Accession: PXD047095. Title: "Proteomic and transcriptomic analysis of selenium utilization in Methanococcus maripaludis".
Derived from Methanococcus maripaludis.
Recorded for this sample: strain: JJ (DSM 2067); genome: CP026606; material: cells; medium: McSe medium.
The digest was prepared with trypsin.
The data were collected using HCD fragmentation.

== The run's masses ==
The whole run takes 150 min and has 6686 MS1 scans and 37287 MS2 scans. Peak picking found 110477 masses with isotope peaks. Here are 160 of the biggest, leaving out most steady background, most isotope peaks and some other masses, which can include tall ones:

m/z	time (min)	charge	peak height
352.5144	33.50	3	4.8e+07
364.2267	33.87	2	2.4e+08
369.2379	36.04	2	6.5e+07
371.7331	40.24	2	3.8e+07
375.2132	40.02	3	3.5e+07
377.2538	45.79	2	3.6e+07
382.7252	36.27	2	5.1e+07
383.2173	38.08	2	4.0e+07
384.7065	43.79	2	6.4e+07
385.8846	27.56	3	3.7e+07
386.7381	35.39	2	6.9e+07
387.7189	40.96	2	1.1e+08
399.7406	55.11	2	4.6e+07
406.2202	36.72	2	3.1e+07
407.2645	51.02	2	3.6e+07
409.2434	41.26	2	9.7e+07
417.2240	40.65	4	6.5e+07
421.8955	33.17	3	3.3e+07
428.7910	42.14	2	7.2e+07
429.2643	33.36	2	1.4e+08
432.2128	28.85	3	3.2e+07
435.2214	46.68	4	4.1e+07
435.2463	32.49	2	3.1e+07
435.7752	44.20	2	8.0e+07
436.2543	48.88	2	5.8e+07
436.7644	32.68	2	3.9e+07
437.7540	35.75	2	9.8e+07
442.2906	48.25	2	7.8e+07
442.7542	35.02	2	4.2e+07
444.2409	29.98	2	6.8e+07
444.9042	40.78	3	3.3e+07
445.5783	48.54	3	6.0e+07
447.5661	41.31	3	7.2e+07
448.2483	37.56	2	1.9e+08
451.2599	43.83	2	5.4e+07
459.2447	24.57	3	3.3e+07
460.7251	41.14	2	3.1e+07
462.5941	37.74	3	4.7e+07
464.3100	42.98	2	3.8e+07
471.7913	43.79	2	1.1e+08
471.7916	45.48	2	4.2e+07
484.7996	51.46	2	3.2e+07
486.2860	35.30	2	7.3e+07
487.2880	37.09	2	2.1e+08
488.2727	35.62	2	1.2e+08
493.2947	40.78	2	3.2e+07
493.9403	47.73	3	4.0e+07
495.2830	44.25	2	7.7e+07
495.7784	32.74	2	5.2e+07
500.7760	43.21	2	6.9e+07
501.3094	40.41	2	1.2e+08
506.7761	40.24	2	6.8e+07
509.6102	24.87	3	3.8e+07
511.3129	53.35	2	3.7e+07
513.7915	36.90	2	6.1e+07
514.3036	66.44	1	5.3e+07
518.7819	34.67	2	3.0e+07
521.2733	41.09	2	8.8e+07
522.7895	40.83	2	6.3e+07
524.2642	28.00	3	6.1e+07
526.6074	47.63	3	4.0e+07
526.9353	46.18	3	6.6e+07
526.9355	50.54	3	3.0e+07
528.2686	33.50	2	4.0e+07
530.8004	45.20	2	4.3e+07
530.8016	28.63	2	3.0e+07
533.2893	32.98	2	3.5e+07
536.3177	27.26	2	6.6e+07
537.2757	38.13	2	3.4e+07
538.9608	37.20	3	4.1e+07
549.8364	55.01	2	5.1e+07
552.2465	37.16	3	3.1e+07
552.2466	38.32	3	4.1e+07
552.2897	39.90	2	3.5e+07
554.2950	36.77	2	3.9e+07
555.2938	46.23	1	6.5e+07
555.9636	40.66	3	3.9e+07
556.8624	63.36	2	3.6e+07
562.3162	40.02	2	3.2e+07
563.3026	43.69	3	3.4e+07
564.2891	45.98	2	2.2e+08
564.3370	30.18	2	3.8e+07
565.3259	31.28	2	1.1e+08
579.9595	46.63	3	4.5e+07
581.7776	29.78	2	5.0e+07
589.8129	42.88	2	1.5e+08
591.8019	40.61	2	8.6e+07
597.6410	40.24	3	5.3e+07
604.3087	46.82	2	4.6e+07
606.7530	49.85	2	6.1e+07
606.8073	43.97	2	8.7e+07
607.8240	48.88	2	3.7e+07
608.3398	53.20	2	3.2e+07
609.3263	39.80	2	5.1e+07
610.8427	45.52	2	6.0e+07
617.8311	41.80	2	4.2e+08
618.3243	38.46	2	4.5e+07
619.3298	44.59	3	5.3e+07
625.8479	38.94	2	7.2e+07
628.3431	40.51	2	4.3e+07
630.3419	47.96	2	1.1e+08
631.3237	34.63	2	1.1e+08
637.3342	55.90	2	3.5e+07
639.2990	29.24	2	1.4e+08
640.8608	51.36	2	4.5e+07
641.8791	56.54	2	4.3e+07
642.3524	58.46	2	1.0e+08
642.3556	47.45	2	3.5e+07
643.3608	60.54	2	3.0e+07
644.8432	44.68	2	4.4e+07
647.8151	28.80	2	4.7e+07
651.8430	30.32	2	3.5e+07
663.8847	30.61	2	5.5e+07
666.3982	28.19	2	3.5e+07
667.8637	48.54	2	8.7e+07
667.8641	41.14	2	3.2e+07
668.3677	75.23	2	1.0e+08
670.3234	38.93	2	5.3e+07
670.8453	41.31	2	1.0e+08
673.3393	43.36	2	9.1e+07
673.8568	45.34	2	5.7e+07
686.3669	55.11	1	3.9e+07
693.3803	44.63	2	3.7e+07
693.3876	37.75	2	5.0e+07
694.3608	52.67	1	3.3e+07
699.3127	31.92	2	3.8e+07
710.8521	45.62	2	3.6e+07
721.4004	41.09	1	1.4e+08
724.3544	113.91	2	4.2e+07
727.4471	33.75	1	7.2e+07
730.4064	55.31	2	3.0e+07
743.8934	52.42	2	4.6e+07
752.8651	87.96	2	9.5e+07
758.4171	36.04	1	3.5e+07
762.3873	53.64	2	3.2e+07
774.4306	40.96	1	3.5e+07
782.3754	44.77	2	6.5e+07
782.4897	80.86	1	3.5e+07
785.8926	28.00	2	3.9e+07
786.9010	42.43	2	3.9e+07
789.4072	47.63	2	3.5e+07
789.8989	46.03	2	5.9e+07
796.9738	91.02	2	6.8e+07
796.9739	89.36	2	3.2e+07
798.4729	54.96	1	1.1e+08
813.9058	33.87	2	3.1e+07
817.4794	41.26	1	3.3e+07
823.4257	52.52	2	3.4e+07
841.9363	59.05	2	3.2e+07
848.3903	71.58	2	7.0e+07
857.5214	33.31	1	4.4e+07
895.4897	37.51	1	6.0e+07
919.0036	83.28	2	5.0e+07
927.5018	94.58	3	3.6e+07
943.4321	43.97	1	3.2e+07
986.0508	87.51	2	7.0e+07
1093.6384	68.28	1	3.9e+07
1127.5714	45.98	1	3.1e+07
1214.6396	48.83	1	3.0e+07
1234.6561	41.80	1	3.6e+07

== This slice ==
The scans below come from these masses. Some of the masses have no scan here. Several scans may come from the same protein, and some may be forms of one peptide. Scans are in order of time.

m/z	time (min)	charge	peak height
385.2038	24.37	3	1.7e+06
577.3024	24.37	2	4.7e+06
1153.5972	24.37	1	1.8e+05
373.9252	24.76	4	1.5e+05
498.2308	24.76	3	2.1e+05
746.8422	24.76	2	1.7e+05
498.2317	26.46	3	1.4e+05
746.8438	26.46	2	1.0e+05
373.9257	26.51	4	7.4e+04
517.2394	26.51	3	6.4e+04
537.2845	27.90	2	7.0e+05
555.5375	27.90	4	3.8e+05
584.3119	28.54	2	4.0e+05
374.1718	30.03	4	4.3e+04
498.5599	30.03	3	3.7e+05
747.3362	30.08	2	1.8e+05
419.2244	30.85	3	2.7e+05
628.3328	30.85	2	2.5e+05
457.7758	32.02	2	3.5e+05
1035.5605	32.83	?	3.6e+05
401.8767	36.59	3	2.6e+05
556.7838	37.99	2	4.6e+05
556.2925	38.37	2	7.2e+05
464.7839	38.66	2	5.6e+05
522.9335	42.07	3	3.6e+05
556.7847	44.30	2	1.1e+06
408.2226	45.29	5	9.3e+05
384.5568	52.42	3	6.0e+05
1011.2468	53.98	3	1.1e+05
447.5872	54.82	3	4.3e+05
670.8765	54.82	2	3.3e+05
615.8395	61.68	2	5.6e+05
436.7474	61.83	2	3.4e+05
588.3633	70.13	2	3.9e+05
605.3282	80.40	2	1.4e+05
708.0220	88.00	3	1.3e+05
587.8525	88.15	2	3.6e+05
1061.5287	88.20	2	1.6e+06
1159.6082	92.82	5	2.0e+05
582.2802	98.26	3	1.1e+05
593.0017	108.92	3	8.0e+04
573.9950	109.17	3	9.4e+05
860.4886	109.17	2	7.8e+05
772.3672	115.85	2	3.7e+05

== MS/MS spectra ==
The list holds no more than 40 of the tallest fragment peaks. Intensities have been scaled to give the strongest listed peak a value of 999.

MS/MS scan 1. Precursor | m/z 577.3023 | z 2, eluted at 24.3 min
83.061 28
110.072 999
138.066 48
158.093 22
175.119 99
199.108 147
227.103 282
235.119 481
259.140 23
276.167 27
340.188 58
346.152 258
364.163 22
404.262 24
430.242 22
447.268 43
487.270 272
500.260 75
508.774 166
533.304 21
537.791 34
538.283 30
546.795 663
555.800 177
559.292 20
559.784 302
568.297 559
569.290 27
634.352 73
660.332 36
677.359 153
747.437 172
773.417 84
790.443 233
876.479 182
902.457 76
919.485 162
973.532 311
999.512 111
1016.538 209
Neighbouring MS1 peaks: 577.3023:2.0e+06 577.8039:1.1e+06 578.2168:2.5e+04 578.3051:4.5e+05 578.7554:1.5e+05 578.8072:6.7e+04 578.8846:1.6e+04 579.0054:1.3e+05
Fragment annotation:
  175.119 y1
  276.167 y2
  447.268 y3
  677.359 y5
  790.443 y6
  919.485 y7
  1016.538 y8
  508.774 y8++
  235.119 b2
  364.163 b3
  158.093 y1-NH3
  259.140 y2-NH3
  430.242 y3-NH3
  660.332 y5-NH3
  773.417 y6-NH3
  902.457 y7-NH3
  999.512 y8-NH3
  500.260 y8-NH3++
  346.152 b3-H2O
  568.297 parent-H2O++
  199.108 internal PE-CO
  227.103 internal PE
  340.188 internal PEI
  110.072 imm H
Possible peptides:
* HPEITEK[Carbamyl]TR [good]
From: LL-diaminopimelate aminotransferase (dapL, Q6LX26)

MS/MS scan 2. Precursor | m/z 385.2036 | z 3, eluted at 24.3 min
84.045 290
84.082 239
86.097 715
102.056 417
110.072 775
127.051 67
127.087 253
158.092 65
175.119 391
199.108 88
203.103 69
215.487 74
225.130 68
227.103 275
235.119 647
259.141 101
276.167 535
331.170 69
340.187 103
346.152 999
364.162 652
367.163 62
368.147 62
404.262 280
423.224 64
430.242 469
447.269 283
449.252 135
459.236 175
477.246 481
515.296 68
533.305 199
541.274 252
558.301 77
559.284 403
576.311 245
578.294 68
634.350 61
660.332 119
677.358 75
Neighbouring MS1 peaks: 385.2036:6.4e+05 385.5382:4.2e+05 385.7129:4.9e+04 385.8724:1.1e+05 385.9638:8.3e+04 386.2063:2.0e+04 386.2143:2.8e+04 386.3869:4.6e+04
Same neutral mass as scan 1, at another charge and at about the same time. Recurring here: scan 1's b2, b3, y1, y2, y3 and y5.
Fragment annotation:
  175.119 y1
  276.167 y2
  447.269 y3
  576.311 y4
  677.358 y5
  235.119 b2
  364.162 b3
  477.246 b4
  578.294 b5
  158.092 y1-NH3
  259.141 y2-NH3
  430.242 y3-NH3
  558.301 y4-H2O
  559.284 y4-NH3
  660.332 y5-NH3
  346.152 b3-H2O
  459.236 b4-H2O
  449.252 a4
  199.108 internal PE-CO
  227.103 internal PE
  340.187 internal PEI
  84.045 imm E-H2O
  86.097 imm L/I
  102.056 imm E
  110.072 imm H
Possible peptides:
* HPEITEK[Carbamyl]TR [good]
From: LL-diaminopimelate aminotransferase (dapL, Q6LX26)

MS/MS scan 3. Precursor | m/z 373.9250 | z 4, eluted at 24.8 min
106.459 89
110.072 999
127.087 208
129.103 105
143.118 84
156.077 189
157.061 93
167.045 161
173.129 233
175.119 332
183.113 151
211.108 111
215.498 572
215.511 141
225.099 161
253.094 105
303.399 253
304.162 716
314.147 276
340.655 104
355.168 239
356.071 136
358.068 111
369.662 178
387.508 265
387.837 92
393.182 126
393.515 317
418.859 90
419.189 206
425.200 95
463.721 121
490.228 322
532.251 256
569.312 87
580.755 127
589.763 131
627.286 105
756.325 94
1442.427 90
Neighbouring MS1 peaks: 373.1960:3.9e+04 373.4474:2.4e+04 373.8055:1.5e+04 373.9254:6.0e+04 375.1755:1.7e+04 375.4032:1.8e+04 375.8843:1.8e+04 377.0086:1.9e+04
Fragment annotation:
  175.119 y1
  304.162 y2
  419.189 y3
  490.228 y4
  627.286 y5
  314.147 y5++
  756.325 y6
  463.721 y8++
  532.251 y9++
  355.168 y9+++
  589.763 y10++
  393.515 y10+++
  580.755 y10-H2O++
  225.099 internal DH-CO
  253.094 internal DH
  110.072 imm H
Possible peptides:
* NSLDHGIEHADER [firm]
From: Chemotaxis protein CheA (HNP85_000631, A0A8T4CL67)

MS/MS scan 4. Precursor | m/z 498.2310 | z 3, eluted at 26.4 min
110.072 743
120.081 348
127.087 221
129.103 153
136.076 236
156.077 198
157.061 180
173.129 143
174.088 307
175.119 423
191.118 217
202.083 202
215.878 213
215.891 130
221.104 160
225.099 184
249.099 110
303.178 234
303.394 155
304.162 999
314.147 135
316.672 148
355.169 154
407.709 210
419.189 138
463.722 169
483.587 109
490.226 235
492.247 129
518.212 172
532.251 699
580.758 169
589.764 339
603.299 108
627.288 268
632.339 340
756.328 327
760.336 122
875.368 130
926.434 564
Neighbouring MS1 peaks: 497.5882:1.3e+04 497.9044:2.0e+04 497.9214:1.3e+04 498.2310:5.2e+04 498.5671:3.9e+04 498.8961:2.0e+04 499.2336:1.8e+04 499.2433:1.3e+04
The same neutral mass as scan 3, in a different charge state, but 2 min later. Shared peaks include that scan's y3, y4, y5, y5++, y6, y8++, y9++ and y10++.
Fragment annotation:
  175.119 y1
  304.162 y2
  419.189 y3
  490.226 y4
  627.288 y5
  314.147 y5++
  756.328 y6
  926.434 y8
  463.722 y8++
  532.251 y9++
  589.764 y10++
  202.083 b2
  580.758 y10-H2O++
  174.088 a2
  110.072 imm H
Possible peptides:
* NSLDHGIEHADER [firm]
From: Chemotaxis protein CheA (HNP85_000631, A0A8T4CL67)

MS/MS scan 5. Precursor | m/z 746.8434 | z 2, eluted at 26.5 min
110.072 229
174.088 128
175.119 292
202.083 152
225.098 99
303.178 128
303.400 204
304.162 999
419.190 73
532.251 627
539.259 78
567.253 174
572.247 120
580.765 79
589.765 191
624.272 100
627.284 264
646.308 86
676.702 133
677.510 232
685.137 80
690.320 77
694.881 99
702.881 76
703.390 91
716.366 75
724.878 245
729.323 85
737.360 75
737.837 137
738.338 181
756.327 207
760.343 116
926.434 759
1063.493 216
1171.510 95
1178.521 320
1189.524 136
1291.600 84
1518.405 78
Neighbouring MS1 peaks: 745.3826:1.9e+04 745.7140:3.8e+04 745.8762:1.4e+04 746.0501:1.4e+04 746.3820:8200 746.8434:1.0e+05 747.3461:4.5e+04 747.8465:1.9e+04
Same neutral mass as scan 4, at another charge and at about the same time. Shared peaks include that scan's y1, y2, y3, y5, y6, y8, y9++ and y10++.
Fragment annotation:
  175.119 y1
  304.162 y2
  419.190 y3
  627.284 y5
  756.327 y6
  926.434 y8
  1063.493 y9
  532.251 y9++
  1178.521 y10
  589.765 y10++
  1291.600 y11
  646.308 y11++
  202.083 b2
  567.253 b5
  624.272 b6
  737.360 b7
  1189.524 b11
  1171.510 b11-H2O
  174.088 a2
  539.259 a5
  737.837 parent-H2O++
  110.072 imm H
  738.338 parent-H2O++ iso1
Possible peptides:
* NSLDHGIEHADER [firm]
From: Chemotaxis protein CheA (HNP85_000631, A0A8T4CL67)

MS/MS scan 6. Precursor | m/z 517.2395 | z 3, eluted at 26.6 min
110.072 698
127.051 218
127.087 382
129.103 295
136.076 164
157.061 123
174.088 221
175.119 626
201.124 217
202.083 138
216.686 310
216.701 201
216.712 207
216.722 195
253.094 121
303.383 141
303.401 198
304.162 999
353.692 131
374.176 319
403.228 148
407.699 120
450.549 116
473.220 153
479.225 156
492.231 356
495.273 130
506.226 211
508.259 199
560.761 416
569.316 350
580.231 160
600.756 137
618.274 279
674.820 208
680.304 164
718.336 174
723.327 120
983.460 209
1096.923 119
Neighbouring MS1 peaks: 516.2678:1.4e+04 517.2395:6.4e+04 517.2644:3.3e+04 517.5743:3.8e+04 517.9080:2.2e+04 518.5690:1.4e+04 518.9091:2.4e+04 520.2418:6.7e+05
Fragment annotation:
  175.119 y1
  304.162 y2
  983.460 y8
  492.231 y8++
  560.761 y9++
  618.274 y10++
  674.820 y11++
  718.336 y12++
  479.225 y12+++
  202.083 b2
  174.088 a2
  201.124 internal SL
  253.094 internal DH
  110.072 imm H
Possible peptides:
* NSLDHGIEH[Carbamidomethyl]ADER [tentative]
* NSLDHGIE[Carbamidomethyl]HADER [speculative]
* NSLDHGIEHAD[Carbamidomethyl]ER [speculative]
Too few site-determining ions to place the modification firmly.
From: Chemotaxis protein CheA (HNP85_000631, A0A8T4CL67), if the peptide is right

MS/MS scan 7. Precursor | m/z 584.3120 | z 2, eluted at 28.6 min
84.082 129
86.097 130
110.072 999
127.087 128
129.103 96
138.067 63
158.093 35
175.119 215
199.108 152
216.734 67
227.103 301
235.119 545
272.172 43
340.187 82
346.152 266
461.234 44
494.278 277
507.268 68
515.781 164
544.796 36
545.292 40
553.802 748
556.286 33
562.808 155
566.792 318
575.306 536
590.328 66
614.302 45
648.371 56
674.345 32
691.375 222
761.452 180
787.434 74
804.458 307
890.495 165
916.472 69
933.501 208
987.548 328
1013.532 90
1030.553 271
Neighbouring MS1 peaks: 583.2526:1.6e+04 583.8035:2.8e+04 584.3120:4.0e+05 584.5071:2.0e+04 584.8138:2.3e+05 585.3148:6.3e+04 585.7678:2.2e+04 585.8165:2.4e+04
Fragment annotation:
  175.119 y1
  590.328 y4
  691.375 y5
  804.458 y6
  933.501 y7
  1030.553 y8
  515.781 y8++
  235.119 b2
  158.093 y1-NH3
  674.345 y5-NH3
  787.434 y6-NH3
  916.472 y7-NH3
  1013.532 y8-NH3
  507.268 y8-NH3++
  346.152 b3-H2O
  575.306 parent-H2O++
  199.108 internal PE-CO
  227.103 internal PE
  340.187 internal PEI
  84.082 imm K-NH3
  86.097 imm L/I
  110.072 imm H
Possible peptides:
* HPEITE[Carbamidomethyl]KTR [speculative]
* HPEITEK[Carbamidomethyl]TR [speculative]
Too few site-determining ions to place the modification firmly.
From: LL-diaminopimelate aminotransferase (dapL, Q6LX26), if the peptide is right

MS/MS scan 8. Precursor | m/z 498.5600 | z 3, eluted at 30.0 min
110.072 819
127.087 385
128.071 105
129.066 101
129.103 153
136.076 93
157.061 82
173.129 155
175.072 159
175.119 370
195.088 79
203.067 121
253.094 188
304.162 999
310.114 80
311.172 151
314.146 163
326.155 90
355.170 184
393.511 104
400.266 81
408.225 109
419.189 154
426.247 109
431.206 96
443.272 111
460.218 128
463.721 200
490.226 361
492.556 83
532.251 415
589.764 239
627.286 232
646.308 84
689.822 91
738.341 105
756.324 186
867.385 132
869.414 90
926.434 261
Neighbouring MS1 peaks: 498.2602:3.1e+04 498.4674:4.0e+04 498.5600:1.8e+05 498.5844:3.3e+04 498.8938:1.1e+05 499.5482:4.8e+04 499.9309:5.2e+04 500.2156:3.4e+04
Relative to scan 5, the neutral mass is about 0.99 Da heavier. Shared peaks include scan 5's y2, y3, y5, y6, y8, y9++, y10++ and y11++. Moved by the same mass: that scan's b2 to 203.067, b7 to 738.341.
Fragment annotation:
  175.119 y1
  304.162 y2
  419.189 y3
  490.226 y4
  627.286 y5
  314.146 y5++
  756.324 y6
  869.414 y7
  926.434 y8
  463.721 y8++
  532.251 y9++
  589.764 y10++
  393.511 y10+++
  646.308 y11++
  431.206 y11+++
  689.822 y12++
  460.218 y12+++
  203.067 b2
  738.341 b7
  867.385 b8
  175.072 a2
  492.556 parent-H2O+++
  195.088 internal HG
  253.094 internal DH
  310.114 internal DHG
  110.072 imm H
Possible peptides:
* N[Deamidated]SLDHGIEHADER [firm]
From: Chemotaxis protein CheA (HNP85_000631, A0A8T4CL67)

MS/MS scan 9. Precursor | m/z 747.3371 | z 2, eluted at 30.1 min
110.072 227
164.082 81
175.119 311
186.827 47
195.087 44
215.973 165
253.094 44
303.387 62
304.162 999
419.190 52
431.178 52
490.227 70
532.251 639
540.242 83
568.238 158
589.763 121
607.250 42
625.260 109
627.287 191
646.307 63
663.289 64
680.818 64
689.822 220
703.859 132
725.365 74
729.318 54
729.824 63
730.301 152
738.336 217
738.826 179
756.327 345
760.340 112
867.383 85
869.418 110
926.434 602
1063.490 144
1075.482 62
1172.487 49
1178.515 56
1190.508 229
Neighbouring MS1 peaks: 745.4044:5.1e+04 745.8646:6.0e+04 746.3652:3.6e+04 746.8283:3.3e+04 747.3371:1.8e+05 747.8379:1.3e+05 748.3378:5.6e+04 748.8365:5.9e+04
The same neutral mass as scan 8, in a different charge state and at about the same time. Recurring here: that scan's y5, y6, y7, y8, y9++, y10++, y11++ and y12++.
Fragment annotation:
  175.119 y1
  304.162 y2
  419.190 y3
  490.227 y4
  627.287 y5
  756.327 y6
  869.418 y7
  926.434 y8
  1063.490 y9
  532.251 y9++
  1178.515 y10
  589.763 y10++
  646.307 y11++
  689.822 y12++
  431.178 b4
  568.238 b5
  625.260 b6
  738.336 b7
  867.383 b8
  1075.482 b10
  1190.508 b11
  680.818 y12-H2O++
  607.250 b6-H2O
  540.242 a5
  738.826 parent-NH3++
  195.087 internal HG
  253.094 internal DH
  110.072 imm H
Possible peptides:
* N[Deamidated]SLDHGIEHADER [firm]
From: Chemotaxis protein CheA (HNP85_000631, A0A8T4CL67)

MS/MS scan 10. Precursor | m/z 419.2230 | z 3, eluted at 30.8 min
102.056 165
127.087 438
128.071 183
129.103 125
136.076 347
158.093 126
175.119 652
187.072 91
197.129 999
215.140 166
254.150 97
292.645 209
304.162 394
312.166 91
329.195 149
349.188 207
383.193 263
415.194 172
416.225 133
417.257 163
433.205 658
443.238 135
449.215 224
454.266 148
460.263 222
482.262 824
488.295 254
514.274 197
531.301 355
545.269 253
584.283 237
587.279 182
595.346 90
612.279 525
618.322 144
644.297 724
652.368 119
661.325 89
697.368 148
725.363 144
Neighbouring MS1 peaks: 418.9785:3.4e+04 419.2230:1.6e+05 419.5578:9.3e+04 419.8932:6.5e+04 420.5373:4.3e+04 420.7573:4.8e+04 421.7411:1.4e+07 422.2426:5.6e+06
Fragment annotation:
  175.119 y1
  460.263 y3
  531.301 y4
  449.215 b3
  612.279 b4
  725.363 b5
  158.093 y1-NH3
  329.195 y2-NH3
  443.238 y3-NH3
  514.274 y4-NH3
  584.283 a4
  697.368 a5
  102.056 imm E
  136.076 imm Y
Possible peptides:
* YREYLANK[Carbamyl]R [good]
From: non-specific serine/threonine protein kinase (HNP85_001885, A0A8T4CP15)

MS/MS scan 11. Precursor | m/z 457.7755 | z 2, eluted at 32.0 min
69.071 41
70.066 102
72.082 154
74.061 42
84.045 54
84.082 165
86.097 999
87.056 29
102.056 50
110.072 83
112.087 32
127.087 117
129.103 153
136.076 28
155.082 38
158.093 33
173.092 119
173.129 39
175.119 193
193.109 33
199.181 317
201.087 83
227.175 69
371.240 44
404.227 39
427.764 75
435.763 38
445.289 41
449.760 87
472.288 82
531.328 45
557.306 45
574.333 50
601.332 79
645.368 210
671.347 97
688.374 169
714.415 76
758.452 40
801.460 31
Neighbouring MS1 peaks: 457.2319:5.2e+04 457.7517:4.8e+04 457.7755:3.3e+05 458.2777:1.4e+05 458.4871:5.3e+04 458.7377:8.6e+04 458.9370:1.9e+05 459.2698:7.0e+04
Fragment annotation:
  175.119 y1
  445.289 y3
  574.333 y4
  688.374 y5
  801.460 y6
  227.175 b2
  158.093 y1-NH3
  557.306 y4-NH3
  671.347 y5-NH3
  199.181 a2
  72.082 imm V
  84.045 imm E-H2O
  86.097 imm L/I
  87.056 imm N
  102.056 imm E
  112.087 imm R-NH3
Possible peptides:
* ILNEVK[Carbamyl]R [good]
From: LL-diaminopimelate aminotransferase (dapL, Q6LX26)

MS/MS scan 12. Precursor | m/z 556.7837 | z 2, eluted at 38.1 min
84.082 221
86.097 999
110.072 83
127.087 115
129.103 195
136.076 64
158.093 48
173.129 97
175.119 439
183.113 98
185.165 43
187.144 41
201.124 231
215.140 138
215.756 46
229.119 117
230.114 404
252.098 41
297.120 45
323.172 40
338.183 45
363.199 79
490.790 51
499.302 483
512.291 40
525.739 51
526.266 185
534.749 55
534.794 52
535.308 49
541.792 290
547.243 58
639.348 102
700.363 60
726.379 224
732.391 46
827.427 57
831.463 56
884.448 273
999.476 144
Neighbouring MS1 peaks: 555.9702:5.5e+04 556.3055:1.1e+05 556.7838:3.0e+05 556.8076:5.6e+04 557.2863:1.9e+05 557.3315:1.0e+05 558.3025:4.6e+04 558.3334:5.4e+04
Fragment annotation:
  175.119 y1
  363.199 y3
  526.266 y4
  639.348 y5
  726.379 y6
  827.427 y7
  884.448 y8
  999.476 y9
  229.119 b2
  158.093 y1-NH3
  201.124 a2
  86.097 imm L/I
  136.076 imm Y
Possible peptides:
* LN[Deamidated]GTSLYSTR [firm]
From: Arginine--tRNA ligase (argS, Q6LYG5)

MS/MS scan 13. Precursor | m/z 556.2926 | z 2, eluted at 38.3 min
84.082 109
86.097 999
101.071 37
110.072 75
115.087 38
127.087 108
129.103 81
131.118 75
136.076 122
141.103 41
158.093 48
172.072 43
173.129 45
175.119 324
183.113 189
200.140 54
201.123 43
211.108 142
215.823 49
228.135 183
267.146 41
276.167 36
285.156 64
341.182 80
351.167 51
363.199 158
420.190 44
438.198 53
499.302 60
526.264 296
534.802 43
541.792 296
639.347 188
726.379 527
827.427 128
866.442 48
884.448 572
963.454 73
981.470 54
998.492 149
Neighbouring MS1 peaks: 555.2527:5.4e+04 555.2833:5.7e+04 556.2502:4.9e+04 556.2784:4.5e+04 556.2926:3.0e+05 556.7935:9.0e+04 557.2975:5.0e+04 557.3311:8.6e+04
Compared with scan 12, this peptide measures about 0.98 Da lighter. The peaks in common include scan 12's y1, y3, y4, y5, y6, y7 and y8. Moved by the same mass: scan 12's b2 to 228.135, y9 to 998.492.
Fragment annotation:
  175.119 y1
  276.167 y2
  363.199 y3
  526.264 y4
  639.347 y5
  726.379 y6
  827.427 y7
  884.448 y8
  998.492 y9
  228.135 b2
  285.156 b3
  158.093 y1-NH3
  866.442 y8-H2O
  981.470 y9-NH3
  211.108 b2-NH3
  267.146 b3-H2O
  200.140 a2
  172.072 internal NG
  173.129 internal SL-CO
  183.113 internal SL-H2O
  201.123 internal SL
  86.097 imm L/I
  136.076 imm Y
Possible peptides:
* LNGTSLYSTR [firm]
From: Arginine--tRNA ligase (argS, Q6LYG5)

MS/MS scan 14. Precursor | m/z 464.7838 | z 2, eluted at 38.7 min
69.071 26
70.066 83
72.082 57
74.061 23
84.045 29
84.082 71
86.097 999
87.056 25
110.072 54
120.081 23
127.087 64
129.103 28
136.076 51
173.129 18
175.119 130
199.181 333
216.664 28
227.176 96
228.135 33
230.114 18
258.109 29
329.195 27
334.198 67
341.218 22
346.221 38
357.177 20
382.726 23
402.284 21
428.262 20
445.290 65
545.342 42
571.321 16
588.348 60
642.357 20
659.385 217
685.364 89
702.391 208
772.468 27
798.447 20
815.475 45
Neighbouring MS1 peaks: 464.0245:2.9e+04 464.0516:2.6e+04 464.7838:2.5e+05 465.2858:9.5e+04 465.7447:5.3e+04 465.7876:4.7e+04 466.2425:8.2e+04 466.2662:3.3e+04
Compared with scan 11, the neutral mass is about 14.02 Da heavier. Shared peaks include that scan's b2 and y1. Shifted by that mass: scan 11's y4 to 588.348, y5 to 702.391, y6 to 815.475.
Fragment annotation:
  175.119 y1
  402.284 y3
  588.348 y4
  702.391 y5
  815.475 y6
  227.176 b2
  341.218 b3
  571.321 y4-NH3
  685.364 y5-NH3
  798.447 y6-NH3
  199.181 a2
  228.135 internal LN
  72.082 imm V
  84.082 imm K-NH3
  86.097 imm L/I
  87.056 imm N
Possible peptides:
* ILNE[Carbamidomethyl]VKR [good]
From: LL-diaminopimelate aminotransferase (dapL, Q6LX26)

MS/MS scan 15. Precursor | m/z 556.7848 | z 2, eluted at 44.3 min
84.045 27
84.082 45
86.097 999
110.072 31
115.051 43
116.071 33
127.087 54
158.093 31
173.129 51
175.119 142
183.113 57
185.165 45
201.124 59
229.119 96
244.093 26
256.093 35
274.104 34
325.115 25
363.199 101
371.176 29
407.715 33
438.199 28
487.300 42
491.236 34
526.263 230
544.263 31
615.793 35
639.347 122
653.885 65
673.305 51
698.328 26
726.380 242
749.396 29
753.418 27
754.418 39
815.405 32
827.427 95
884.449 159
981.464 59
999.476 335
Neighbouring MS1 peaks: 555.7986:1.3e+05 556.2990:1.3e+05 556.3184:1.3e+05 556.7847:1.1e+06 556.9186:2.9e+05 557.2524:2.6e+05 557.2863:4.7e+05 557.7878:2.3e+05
The same precursor as scan 12, but 6 min later. Recurring here: scan 12's y1, y3, y4, y5, y6, y7, y8 and y9.
Fragment annotation:
  175.119 y1
  363.199 y3
  526.263 y4
  639.347 y5
  726.380 y6
  827.427 y7
  884.449 y8
  999.476 y9
  229.119 b2
  158.093 y1-NH3
  981.464 y9-H2O
  491.236 y9-H2O++
  201.124 a2
  256.093 internal N[Deamidated]GT-H2O
  274.104 internal N[Deamidated]GT
  86.097 imm L/I
Possible peptides:
* LN[Deamidated]GTSLYSTR [firm]
From: Arginine--tRNA ligase (argS, Q6LYG5)

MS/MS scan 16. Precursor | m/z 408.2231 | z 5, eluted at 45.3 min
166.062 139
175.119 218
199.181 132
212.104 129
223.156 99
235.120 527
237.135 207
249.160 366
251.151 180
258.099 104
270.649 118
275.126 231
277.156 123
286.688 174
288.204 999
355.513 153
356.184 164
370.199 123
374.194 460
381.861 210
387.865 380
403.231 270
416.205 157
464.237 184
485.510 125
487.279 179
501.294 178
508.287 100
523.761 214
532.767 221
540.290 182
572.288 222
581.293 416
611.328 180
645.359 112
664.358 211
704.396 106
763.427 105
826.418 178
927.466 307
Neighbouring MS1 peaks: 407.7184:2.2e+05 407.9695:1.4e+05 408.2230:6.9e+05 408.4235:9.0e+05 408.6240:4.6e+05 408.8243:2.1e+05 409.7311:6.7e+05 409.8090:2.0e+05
Fragment annotation:
  175.119 y1
  288.204 y2
  403.231 y3
  540.290 y4
  270.649 y4++
  611.328 y5
  370.199 y6++
  826.418 y7
  927.466 y8
  464.237 y8++
  532.767 y9++
  355.513 y9+++
  581.293 y10++
  387.865 y10+++
  237.135 b2
  374.194 b3
  487.279 b4
  763.427 b6
  523.761 y9-H2O++
  572.288 y10-H2O++
  356.184 b3-H2O
  223.156 internal HL-CO
  235.120 internal PH
  249.160 internal IY-CO
  251.151 internal HL
  275.126 internal HH
  277.156 internal IY
  501.294 internal HHLI
Possible peptides:
* VHHLIYLPHTSQAHDLR [firm]
From: Uncharacterized protein (TIGR00375 family) (HNP94_001819, A0A2L1CAP4)

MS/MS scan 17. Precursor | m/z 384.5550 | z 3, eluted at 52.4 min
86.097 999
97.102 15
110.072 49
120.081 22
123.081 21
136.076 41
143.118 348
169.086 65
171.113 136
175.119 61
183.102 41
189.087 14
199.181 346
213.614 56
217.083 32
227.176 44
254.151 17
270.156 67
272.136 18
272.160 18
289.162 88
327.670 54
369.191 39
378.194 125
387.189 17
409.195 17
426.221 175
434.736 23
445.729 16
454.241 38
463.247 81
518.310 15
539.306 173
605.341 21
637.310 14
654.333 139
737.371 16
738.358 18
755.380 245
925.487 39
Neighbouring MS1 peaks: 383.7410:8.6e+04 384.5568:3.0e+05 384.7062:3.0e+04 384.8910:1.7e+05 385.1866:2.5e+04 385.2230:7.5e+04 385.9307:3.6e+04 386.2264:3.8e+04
Fragment annotation:
  175.119 y1
  289.162 y2
  426.221 y3
  213.614 y3++
  539.306 y4
  270.156 y4++
  654.333 y5
  327.670 y5++
  755.380 y6
  378.194 y6++
  434.736 y7++
  925.487 y8
  463.247 y8++
  227.176 b2
  272.136 y2-NH3
  409.195 y3-NH3
  637.310 y5-NH3
  737.371 y6-H2O
  738.358 y6-NH3
  369.191 y6-H2O++
  454.241 y8-H2O++
  199.181 a2
  143.118 internal IG-CO
  171.113 internal IG
  189.087 internal TD-CO
  217.083 internal TD
  254.151 internal GLT-H2O
  272.160 internal GLT
  387.189 internal GLTD
  86.097 imm L/I
  110.072 imm H
Possible peptides:
* LIGLTDLHNR [speculative]
* IIGLTDIHNR [speculative]
* IIGLTDLHNR [speculative]
These differ only by I and L, which have the same mass.
From: Icc-related predicted phosphoesterase (HNP85_001398, A0A8T4H463)

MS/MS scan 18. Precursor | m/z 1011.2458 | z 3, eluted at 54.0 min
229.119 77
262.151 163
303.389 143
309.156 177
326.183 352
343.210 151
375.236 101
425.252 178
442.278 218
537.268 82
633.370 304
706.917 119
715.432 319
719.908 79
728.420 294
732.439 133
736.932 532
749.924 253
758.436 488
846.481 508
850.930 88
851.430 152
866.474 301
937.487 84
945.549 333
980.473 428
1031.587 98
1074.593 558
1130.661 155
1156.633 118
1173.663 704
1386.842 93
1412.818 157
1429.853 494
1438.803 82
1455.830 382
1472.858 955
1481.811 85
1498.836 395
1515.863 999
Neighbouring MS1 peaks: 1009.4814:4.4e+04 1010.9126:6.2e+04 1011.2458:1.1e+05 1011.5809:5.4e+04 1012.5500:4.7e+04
Fragment annotation: -
Possible peptides: no peptide assigned

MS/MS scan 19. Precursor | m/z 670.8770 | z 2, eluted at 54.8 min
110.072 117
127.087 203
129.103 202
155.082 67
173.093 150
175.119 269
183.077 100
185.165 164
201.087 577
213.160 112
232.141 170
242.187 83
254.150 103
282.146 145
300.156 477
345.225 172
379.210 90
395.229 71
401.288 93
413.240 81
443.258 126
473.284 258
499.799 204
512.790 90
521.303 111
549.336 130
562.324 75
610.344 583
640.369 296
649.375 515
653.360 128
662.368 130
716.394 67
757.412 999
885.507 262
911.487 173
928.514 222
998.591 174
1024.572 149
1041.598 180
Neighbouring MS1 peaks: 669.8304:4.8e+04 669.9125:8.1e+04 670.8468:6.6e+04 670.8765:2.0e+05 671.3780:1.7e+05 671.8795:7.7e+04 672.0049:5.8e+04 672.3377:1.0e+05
Fragment annotation:
  175.119 y1
  232.141 y2
  345.225 y3
  473.284 y4
  610.344 y5
  757.412 y6
  379.210 y6++
  928.514 y7
  1041.598 y8
  521.303 y8++
  201.087 b2
  300.156 b3
  413.240 b4
  911.487 y7-NH3
  1024.572 y8-NH3
  512.790 y8-NH3++
  562.324 y9-NH3++
  183.077 b2-H2O
  282.146 b3-H2O
  395.229 b4-H2O
  173.093 a2
  662.368 parent-NH3++
  185.165 internal VL-CO
  213.160 internal VL
  110.072 imm H
Possible peptides:
* EAVLK[Carbamyl]FHQLGR [good]
From: non-specific serine/threonine protein kinase (HNP85_001885, A0A8T4CP15)

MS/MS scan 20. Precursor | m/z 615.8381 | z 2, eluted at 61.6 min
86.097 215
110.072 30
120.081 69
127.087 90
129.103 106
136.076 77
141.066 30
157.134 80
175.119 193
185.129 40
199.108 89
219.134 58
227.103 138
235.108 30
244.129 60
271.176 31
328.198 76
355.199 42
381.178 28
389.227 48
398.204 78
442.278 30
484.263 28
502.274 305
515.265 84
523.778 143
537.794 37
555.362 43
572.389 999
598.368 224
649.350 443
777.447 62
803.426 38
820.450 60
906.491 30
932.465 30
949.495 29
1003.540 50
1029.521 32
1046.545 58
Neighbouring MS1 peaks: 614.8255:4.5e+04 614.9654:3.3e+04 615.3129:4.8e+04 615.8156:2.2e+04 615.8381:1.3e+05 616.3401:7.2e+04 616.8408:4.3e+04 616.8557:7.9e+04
Fragment annotation:
  175.119 y1
  649.350 y5
  820.450 y6
  949.495 y7
  1046.545 y8
  523.778 y8++
  185.129 b2
  803.426 y6-NH3
  932.465 y7-NH3
  1029.521 y8-NH3
  515.265 y8-NH3++
  157.134 a2
  398.204 internal PEK[Carbamyl]
  86.097 imm L/I
  120.081 imm F
Possible peptides:
* IAPEK[Carbamyl]PMVFR [good]
From: Arginine--tRNA ligase (argS, Q6LYG5)

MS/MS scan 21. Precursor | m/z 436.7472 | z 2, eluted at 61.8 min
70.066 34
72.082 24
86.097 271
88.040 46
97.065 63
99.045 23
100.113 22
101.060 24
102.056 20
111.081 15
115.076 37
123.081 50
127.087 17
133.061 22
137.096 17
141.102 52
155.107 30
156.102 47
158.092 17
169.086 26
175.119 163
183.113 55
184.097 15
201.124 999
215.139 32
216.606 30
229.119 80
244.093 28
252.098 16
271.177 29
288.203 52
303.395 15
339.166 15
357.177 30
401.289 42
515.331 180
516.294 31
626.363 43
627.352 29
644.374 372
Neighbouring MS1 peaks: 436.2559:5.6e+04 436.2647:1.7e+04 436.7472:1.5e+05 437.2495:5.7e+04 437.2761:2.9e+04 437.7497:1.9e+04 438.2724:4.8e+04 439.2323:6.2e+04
Fragment annotation:
  175.119 y1
  288.203 y2
  401.289 y3
  515.331 y4
  644.374 y5
  229.119 b2
  158.092 y1-NH3
  271.177 y2-NH3
  626.363 y5-H2O
  627.352 y5-NH3
  88.040 a1
  201.124 a2
  244.093 internal EN
  339.166 internal LEN-H2O
  357.177 internal LEN
  86.097 imm L/I
  102.056 imm E
Possible peptides:
* DLENLLR [tentative]
* DIENLLR [tentative]
* DLENILR [speculative]
These differ only by I and L, which have the same mass.
From: non-specific serine/threonine protein kinase (HNP85_001885, A0A8T4CP15)

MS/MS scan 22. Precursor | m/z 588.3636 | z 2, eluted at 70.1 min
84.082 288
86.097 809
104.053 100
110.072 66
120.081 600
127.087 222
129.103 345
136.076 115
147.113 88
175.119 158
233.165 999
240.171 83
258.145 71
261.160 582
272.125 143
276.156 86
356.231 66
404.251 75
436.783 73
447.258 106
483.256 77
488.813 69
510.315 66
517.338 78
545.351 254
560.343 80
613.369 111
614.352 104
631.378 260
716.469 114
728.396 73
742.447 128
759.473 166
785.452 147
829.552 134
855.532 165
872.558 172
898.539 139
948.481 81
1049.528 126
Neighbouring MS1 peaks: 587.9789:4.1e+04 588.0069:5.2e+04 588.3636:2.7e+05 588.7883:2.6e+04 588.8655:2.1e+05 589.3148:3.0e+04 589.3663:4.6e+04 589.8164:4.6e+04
Fragment annotation:
  147.113 y1
  276.156 y2
  631.378 y5
  872.558 y7
  436.783 y7++
  545.351 b4
  129.103 y1-H2O
  258.145 y2-H2O
  613.369 y5-H2O
  614.352 y5-NH3
  855.532 y7-NH3
  356.231 internal LKN
  84.082 imm K-NH3
  86.097 imm L/I
  120.081 imm F
Possible peptides:
* [Carbamyl]-FIKILKNEK [fair]
From: Icc-related predicted phosphoesterase (HNP85_001398, A0A8T4H463), if the peptide is right

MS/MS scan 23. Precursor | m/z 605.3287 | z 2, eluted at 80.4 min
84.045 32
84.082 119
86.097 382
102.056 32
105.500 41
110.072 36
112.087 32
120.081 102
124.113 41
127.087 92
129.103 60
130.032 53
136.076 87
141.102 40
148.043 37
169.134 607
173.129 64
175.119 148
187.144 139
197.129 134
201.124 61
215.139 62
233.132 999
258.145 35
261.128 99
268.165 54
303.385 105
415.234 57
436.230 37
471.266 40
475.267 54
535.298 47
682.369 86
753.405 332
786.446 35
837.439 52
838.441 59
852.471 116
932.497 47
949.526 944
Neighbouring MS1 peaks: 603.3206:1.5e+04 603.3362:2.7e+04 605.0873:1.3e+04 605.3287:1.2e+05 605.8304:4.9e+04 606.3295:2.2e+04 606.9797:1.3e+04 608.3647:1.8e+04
Fragment annotation:
  175.119 y1
  436.230 y3
  535.298 y4
  682.369 y5
  753.405 y6
  852.471 y7
  949.526 y8
  475.267 y8++
  261.128 b2
  932.497 y8-NH3
  197.129 b2-CH4SO
  233.132 a2
  268.165 internal PVA
  415.234 internal PVAF
  86.097 imm L/I
  112.087 imm R-NH3
  120.081 imm F
Possible peptides:
* M[Oxidation]IPVAFVFNR [firm]
From: Chemotaxis protein CheA (HNP85_000631, A0A8T4CL67)

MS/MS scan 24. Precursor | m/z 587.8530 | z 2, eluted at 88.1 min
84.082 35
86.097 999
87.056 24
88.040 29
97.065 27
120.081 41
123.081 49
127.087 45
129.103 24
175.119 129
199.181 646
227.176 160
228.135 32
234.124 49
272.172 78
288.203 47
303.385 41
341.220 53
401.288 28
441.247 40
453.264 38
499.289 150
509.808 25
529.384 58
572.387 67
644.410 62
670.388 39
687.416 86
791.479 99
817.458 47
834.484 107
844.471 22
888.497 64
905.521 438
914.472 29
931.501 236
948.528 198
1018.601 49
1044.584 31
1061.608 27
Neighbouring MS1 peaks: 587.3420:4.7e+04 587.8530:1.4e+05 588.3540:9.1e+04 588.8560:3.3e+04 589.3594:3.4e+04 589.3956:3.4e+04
Fragment annotation:
  175.119 y1
  288.203 y2
  401.288 y3
  572.387 y4
  687.416 y5
  834.484 y6
  948.528 y7
  1061.608 y8
  227.176 b2
  341.220 b3
  670.388 y5-NH3
  817.458 y6-NH3
  931.501 y7-NH3
  1044.584 y8-NH3
  199.181 a2
  228.135 internal IN
  86.097 imm L/I
  87.056 imm N
  88.040 imm D
  120.081 imm F
Possible peptides:
* IINFDK[Carbamyl]LLR [good]
From: Icc-related predicted phosphoesterase (HNP85_001398, A0A8T4H463)

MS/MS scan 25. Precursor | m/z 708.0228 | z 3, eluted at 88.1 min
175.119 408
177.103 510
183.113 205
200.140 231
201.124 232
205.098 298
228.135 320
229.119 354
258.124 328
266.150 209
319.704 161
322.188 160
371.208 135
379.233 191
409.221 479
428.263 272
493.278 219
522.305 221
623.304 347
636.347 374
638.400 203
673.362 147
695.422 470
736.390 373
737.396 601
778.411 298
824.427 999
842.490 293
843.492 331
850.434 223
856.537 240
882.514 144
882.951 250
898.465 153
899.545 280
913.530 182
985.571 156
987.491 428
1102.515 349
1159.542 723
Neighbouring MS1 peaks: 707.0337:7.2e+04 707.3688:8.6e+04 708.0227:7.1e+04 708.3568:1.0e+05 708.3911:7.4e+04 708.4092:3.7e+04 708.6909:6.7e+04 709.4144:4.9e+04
Fragment annotation:
  175.119 y1
  322.188 y2
  409.221 y3
  522.305 y4
  636.347 y5
  737.396 y6
  824.427 y7
  987.491 y8
  1102.515 y9
  1159.542 y10
  882.951 y16++
  229.119 b2
  623.304 b6
  736.390 b7
  850.434 b8
  201.124 a2
  200.140 internal IN-CO
  228.135 internal IN
  266.150 internal PPA
  379.233 internal PPAI
  493.278 internal PPAIN
Possible peptides:
* LDEPPAINLGDYSTNISFR [firm]
From: a variant or close relative of Arginine--tRNA ligase (argS, Q6LYG5)

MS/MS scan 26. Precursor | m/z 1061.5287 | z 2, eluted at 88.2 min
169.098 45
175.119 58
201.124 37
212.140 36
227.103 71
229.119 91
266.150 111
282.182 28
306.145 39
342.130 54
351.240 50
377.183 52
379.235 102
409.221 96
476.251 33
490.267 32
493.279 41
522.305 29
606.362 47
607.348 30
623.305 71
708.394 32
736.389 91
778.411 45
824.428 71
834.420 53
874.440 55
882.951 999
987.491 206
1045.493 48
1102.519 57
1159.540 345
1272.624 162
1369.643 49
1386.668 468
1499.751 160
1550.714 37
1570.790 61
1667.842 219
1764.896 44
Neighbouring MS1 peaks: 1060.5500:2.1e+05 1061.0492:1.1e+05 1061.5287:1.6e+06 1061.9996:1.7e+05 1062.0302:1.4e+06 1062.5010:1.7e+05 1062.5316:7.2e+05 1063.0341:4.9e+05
Same neutral mass as scan 25, in a different charge state and at about the same time. Recurring here: scan 25's y1, y3, y4, y7, y8, y9, y10 and y16++.
Fragment annotation:
  175.119 y1
  409.221 y3
  522.305 y4
  824.428 y7
  987.491 y8
  1102.519 y9
  1159.540 y10
  1272.624 y11
  1386.668 y12
  1499.751 y13
  1570.790 y14
  1667.842 y15
  834.420 y15++
  1764.896 y16
  882.951 y16++
  229.119 b2
  623.305 b6
  736.389 b7
  1369.643 y12-NH3
  874.440 y16-NH3++
  201.124 a2
  708.394 a7
  169.098 internal PA
  227.103 internal EP
  266.150 internal PPA
  282.182 internal PAI
  342.130 internal DEP
  379.235 internal PPAI
  493.279 internal PPAIN
  606.362 internal PPAINL
Possible peptides:
* LDEPPAINLGDYSTNISFR [firm]
From: a variant or close relative of Arginine--tRNA ligase (argS, Q6LYG5)

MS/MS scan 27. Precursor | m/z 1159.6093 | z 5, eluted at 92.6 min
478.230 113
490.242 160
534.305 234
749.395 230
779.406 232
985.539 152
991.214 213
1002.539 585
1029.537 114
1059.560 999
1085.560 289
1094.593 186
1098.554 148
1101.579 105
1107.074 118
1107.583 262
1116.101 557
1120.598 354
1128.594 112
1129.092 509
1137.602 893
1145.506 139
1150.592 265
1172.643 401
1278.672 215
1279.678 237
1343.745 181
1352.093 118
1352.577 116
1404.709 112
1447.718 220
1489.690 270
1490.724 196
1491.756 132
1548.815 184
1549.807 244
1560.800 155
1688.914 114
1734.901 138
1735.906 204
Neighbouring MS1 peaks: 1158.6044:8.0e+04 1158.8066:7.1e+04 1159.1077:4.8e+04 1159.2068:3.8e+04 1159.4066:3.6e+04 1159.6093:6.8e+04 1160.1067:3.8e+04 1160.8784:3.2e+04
Fragment annotation: -
Possible peptides: none found

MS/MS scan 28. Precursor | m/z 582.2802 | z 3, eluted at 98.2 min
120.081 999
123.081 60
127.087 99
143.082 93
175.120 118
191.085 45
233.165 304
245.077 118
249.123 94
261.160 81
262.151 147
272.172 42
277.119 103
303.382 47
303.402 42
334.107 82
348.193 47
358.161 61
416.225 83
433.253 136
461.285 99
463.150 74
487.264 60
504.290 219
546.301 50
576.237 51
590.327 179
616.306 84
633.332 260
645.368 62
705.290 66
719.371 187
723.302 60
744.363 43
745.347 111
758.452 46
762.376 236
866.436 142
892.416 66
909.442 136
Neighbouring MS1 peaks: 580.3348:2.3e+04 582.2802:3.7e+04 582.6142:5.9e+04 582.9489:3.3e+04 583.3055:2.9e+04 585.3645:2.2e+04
Fragment annotation:
  175.120 y1
  262.151 y2
  433.253 y3
  504.290 y4
  633.332 y5
  762.376 y6
  909.442 y7
  261.160 b2
  348.193 b3
  723.302 b6
  416.225 y3-NH3
  487.264 y4-NH3
  616.306 y5-NH3
  744.363 y6-H2O
  745.347 y6-NH3
  892.416 y7-NH3
  705.290 b6-H2O
  233.165 a2
  245.077 internal DE
  249.123 internal FE-CO
  277.119 internal FE
  334.107 internal SMD
  358.161 internal DEL
  463.150 internal SMDE
  120.081 imm F
Possible peptides:
* FISMDELFEEAK[Carbamyl]SR [good]
From: Arginine--tRNA ligase (argS, Q6LYG5)

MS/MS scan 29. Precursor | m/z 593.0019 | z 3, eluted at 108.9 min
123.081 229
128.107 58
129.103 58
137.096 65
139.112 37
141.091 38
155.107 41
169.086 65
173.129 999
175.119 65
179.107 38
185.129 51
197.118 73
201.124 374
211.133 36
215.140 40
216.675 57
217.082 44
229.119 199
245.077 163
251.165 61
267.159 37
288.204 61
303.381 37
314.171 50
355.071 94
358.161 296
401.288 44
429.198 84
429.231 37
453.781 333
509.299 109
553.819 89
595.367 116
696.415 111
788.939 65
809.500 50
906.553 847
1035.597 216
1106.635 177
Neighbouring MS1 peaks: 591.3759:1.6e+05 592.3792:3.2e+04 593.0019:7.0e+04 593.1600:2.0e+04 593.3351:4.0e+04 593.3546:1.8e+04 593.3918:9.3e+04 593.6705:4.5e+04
Fragment annotation:
  175.119 y1
  288.204 y2
  401.288 y3
  595.367 y4
  696.415 y5
  809.500 y6
  906.553 y7
  453.781 y7++
  1035.597 y8
  1106.635 y9
  553.819 y9++
  788.939 y13++
  201.124 b2
  429.231 b4
  509.299 y8-H2O++
  173.129 a2
  185.129 internal LA
  215.140 internal LT
  217.082 internal DE-CO
  229.119 internal LD
  245.077 internal DE
  314.171 internal ELA
  358.161 internal LDE
  429.198 internal DELA
Possible peptides:
* TVLDELAEPLTH[Carbamidomethyl]LIR [good]
From: Chemotaxis protein CheA (HNP85_000631, A0A8T4CL67)

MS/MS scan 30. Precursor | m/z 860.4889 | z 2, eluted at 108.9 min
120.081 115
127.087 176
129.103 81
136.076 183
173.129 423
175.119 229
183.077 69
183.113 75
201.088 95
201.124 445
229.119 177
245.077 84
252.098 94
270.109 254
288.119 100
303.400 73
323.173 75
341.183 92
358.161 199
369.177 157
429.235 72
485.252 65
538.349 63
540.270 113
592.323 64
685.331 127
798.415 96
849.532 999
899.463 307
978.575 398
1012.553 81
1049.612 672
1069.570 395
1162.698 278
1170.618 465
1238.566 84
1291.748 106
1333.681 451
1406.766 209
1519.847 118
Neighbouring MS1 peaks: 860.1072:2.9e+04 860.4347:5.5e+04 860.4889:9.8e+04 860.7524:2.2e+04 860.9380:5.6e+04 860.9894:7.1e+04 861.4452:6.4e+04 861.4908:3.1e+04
Relative to scan 29, the neutral mass is about 57.02 Da lighter. The peaks in common include that scan's b2, b4 and y1. Moved by the same mass: that scan's y4 to 538.349, y7 to 849.532, y8 to 978.575, y9 to 1049.612.
Fragment annotation:
  175.119 y1
  538.349 y4
  849.532 y7
  978.575 y8
  1049.612 y9
  1162.698 y10
  1291.748 y11
  1406.766 y12
  1519.847 y13
  201.124 b2
  429.235 b4
  183.113 b2-H2O
  540.270 b5-H2O
  173.129 a2
  229.119 internal LD
  245.077 internal DE
  358.161 internal LDE
Possible peptides:
* TVLDELAEPLTHLIR [firm]
From: Chemotaxis protein CheA (HNP85_000631, A0A8T4CL67)
Probable co-eluting peptide: EASVYTGITIAEYFR/2 at m/z 860.43, with b2 201.088, b3 288.119, y3 485.252, y5 685.331, y6 798.415, y7 899.463, y8 1012.553, y9 1069.570, y10 1170.618, y11 1333.681

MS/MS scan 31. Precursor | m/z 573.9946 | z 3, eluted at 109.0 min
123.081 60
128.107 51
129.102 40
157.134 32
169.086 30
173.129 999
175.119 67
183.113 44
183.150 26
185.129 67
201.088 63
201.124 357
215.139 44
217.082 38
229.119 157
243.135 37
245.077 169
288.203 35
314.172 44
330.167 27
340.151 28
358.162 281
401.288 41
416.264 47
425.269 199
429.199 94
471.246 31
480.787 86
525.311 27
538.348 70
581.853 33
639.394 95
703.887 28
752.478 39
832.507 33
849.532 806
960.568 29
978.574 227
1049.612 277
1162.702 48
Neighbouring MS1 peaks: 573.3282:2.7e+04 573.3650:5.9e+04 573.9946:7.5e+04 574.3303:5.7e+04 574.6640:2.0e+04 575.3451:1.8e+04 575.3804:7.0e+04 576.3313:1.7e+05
Same neutral mass as scan 30, at another charge and at about the same time. Shared peaks include scan 30's b2, y1, y4, y7, y8, y9 and y10.
Fragment annotation:
  175.119 y1
  288.203 y2
  401.288 y3
  538.348 y4
  639.394 y5
  752.478 y6
  849.532 y7
  425.269 y7++
  978.574 y8
  1049.612 y9
  525.311 y9++
  1162.702 y10
  581.853 y10++
  703.887 y12++
  201.124 b2
  832.507 y7-NH3
  416.264 y7-H2O++
  960.568 y8-H2O
  480.787 y8-H2O++
  183.113 b2-H2O
  173.129 a2
  157.134 internal LA-CO
  185.129 internal LA
  201.088 internal AE
  215.139 internal LT
  217.082 internal DE-CO
  229.119 internal LD
  243.135 internal EL
  245.077 internal DE
  314.172 internal ELA
  340.151 internal LDE-H2O
  358.162 internal LDE
  429.199 internal DELA
  471.246 internal LDEL
Possible peptides:
* TVLDELAEPLTHLIR [firm]
From: Chemotaxis protein CheA (HNP85_000631, A0A8T4CL67)

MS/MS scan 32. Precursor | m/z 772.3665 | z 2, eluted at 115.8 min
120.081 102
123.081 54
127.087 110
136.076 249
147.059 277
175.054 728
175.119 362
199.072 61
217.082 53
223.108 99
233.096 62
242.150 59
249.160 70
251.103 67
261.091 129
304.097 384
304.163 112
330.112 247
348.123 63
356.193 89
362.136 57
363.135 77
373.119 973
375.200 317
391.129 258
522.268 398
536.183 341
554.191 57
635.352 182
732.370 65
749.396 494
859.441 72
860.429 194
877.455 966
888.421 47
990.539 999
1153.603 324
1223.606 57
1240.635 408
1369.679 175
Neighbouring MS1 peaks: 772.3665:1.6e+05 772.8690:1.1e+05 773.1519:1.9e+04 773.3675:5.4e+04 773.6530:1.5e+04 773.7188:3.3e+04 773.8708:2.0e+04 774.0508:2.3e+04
Fragment annotation:
  175.119 y1
  304.163 y2
  375.200 y3
  522.268 y4
  635.352 y5
  749.396 y6
  877.455 y7
  990.539 y8
  1153.603 y9
  1240.635 y10
  1369.679 y11
  175.054 b1
  304.097 b2
  391.129 b3
  554.191 b4
  732.370 y6-NH3
  859.441 y7-H2O
  860.429 y7-NH3
  1223.606 y10-NH3
  373.119 b3-H2O
  536.183 b4-H2O
  147.059 a1
  363.135 a3
  199.072 internal ES-H2O
  217.082 internal ES
  223.108 internal SY-CO
  242.150 internal IQ
  251.103 internal SY
  356.193 internal IQN
  120.081 imm F
  136.076 imm Y
Possible peptides:
* [Carbamyl]-MESYIQNLFAER [good]
From: LL-diaminopimelate aminotransferase (dapL, Q6LX26)

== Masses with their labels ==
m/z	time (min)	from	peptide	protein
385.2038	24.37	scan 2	HPEITEK[Carbamyl]TR	dapL
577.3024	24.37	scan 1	HPEITEK[Carbamyl]TR	dapL
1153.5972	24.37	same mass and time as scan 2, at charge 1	HPEITEK[Carbamyl]TR	dapL
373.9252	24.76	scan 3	NSLDHGIEHADER	Chemotaxis protein CheA (A0A8T4CL67)
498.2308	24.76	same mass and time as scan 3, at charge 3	NSLDHGIEHADER	Chemotaxis protein CheA (A0A8T4CL67)
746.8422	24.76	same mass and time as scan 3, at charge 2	NSLDHGIEHADER	Chemotaxis protein CheA (A0A8T4CL67)
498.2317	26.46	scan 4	NSLDHGIEHADER	Chemotaxis protein CheA (A0A8T4CL67)
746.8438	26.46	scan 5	NSLDHGIEHADER	Chemotaxis protein CheA (A0A8T4CL67)
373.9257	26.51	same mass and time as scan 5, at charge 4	NSLDHGIEHADER	Chemotaxis protein CheA (A0A8T4CL67)
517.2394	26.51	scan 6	NSLDHGIEH[Carbamidomethyl]ADER (only a guess)	Chemotaxis protein CheA (A0A8T4CL67), if the peptide is right
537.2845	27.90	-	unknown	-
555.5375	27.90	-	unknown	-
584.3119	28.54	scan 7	HPEITE[Carbamidomethyl]KTR (only a guess)	dapL, if the peptide is right
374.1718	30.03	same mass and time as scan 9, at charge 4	N[Deamidated]SLDHGIEHADER	Chemotaxis protein CheA (A0A8T4CL67)
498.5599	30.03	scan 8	N[Deamidated]SLDHGIEHADER	Chemotaxis protein CheA (A0A8T4CL67)
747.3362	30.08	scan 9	N[Deamidated]SLDHGIEHADER	Chemotaxis protein CheA (A0A8T4CL67)
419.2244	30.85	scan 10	YREYLANK[Carbamyl]R	non-specific serine/threonine protein kinase (A0A8T4CP15)
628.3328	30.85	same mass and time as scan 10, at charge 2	YREYLANK[Carbamyl]R	non-specific serine/threonine protein kinase (A0A8T4CP15)
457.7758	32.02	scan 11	ILNEVK[Carbamyl]R	dapL
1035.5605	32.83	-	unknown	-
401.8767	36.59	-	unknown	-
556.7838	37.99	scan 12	LN[Deamidated]GTSLYSTR	argS
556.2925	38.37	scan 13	LNGTSLYSTR	argS
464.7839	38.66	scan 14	ILNE[Carbamidomethyl]VKR	dapL
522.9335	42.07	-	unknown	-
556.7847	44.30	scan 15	LN[Deamidated]GTSLYSTR	argS
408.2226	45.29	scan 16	VHHLIYLPHTSQAHDLR	Uncharacterized protein (TIGR00375 family) (A0A2L1CAP4)
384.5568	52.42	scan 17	LIGLTDLHNR (I or L uncertain)	Icc-related predicted phosphoesterase (A0A8T4H463)
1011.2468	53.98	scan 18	unknown	-
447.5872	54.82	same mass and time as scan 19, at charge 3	EAVLK[Carbamyl]FHQLGR	non-specific serine/threonine protein kinase (A0A8T4CP15)
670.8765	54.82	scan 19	EAVLK[Carbamyl]FHQLGR	non-specific serine/threonine protein kinase (A0A8T4CP15)
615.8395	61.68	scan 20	IAPEK[Carbamyl]PMVFR	argS
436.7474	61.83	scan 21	DLENLLR (I or L uncertain)	non-specific serine/threonine protein kinase (A0A8T4CP15)
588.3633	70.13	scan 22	[Carbamyl]-FIKILKNEK (uncertain)	Icc-related predicted phosphoesterase (A0A8T4H463), if the peptide is right
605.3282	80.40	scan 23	M[Oxidation]IPVAFVFNR	Chemotaxis protein CheA (A0A8T4CL67)
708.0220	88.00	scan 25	LDEPPAINLGDYSTNISFR	a variant or close relative of argS
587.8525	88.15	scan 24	IINFDK[Carbamyl]LLR	Icc-related predicted phosphoesterase (A0A8T4H463)
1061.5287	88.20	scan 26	LDEPPAINLGDYSTNISFR	a variant or close relative of argS
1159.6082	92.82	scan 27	unknown	-
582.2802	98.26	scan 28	FISMDELFEEAK[Carbamyl]SR	argS
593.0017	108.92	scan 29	TVLDELAEPLTH[Carbamidomethyl]LIR	Chemotaxis protein CheA (A0A8T4CL67)
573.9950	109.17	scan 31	TVLDELAEPLTHLIR	Chemotaxis protein CheA (A0A8T4CL67)
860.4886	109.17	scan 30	TVLDELAEPLTHLIR	Chemotaxis protein CheA (A0A8T4CL67)
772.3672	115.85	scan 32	[Carbamyl]-MESYIQNLFAER	dapL

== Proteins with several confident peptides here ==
- Scans 1, 2, 11, 14 and 32: 3 peptides of LL-diaminopimelate aminotransferase (dapL, Q6LX26). These scans cover residues 1-12, 298-306 and 400-406 of its 416 residues. Scan 7 may belong here too.
- Scans 3, 4, 5, 8, 9, 23, 29, 30 and 31: 3 peptides of Chemotaxis protein CheA (HNP85_000631, A0A8T4CL67). These scans cover residues 605-614 and 644-671 of its 920 residues. Scan 6 may belong here too.
- Scans 10, 19 and 21: 3 peptides of non-specific serine/threonine protein kinase (HNP85_001885, A0A8T4CP15). These scans cover residues 104-114, 123-131 and 265-271 of its 298 residues.
- Scans 12, 13, 15, 20, 25, 26 and 28: 4 peptides of Arginine--tRNA ligase (argS, Q6LYG5) or of its close relatives.
- Scans 17 and 24: 2 peptides of Icc-related predicted phosphoesterase (HNP85_001398, A0A8T4H463). These scans cover residues 3-21 of its 227 residues. Scan 22 may belong here too.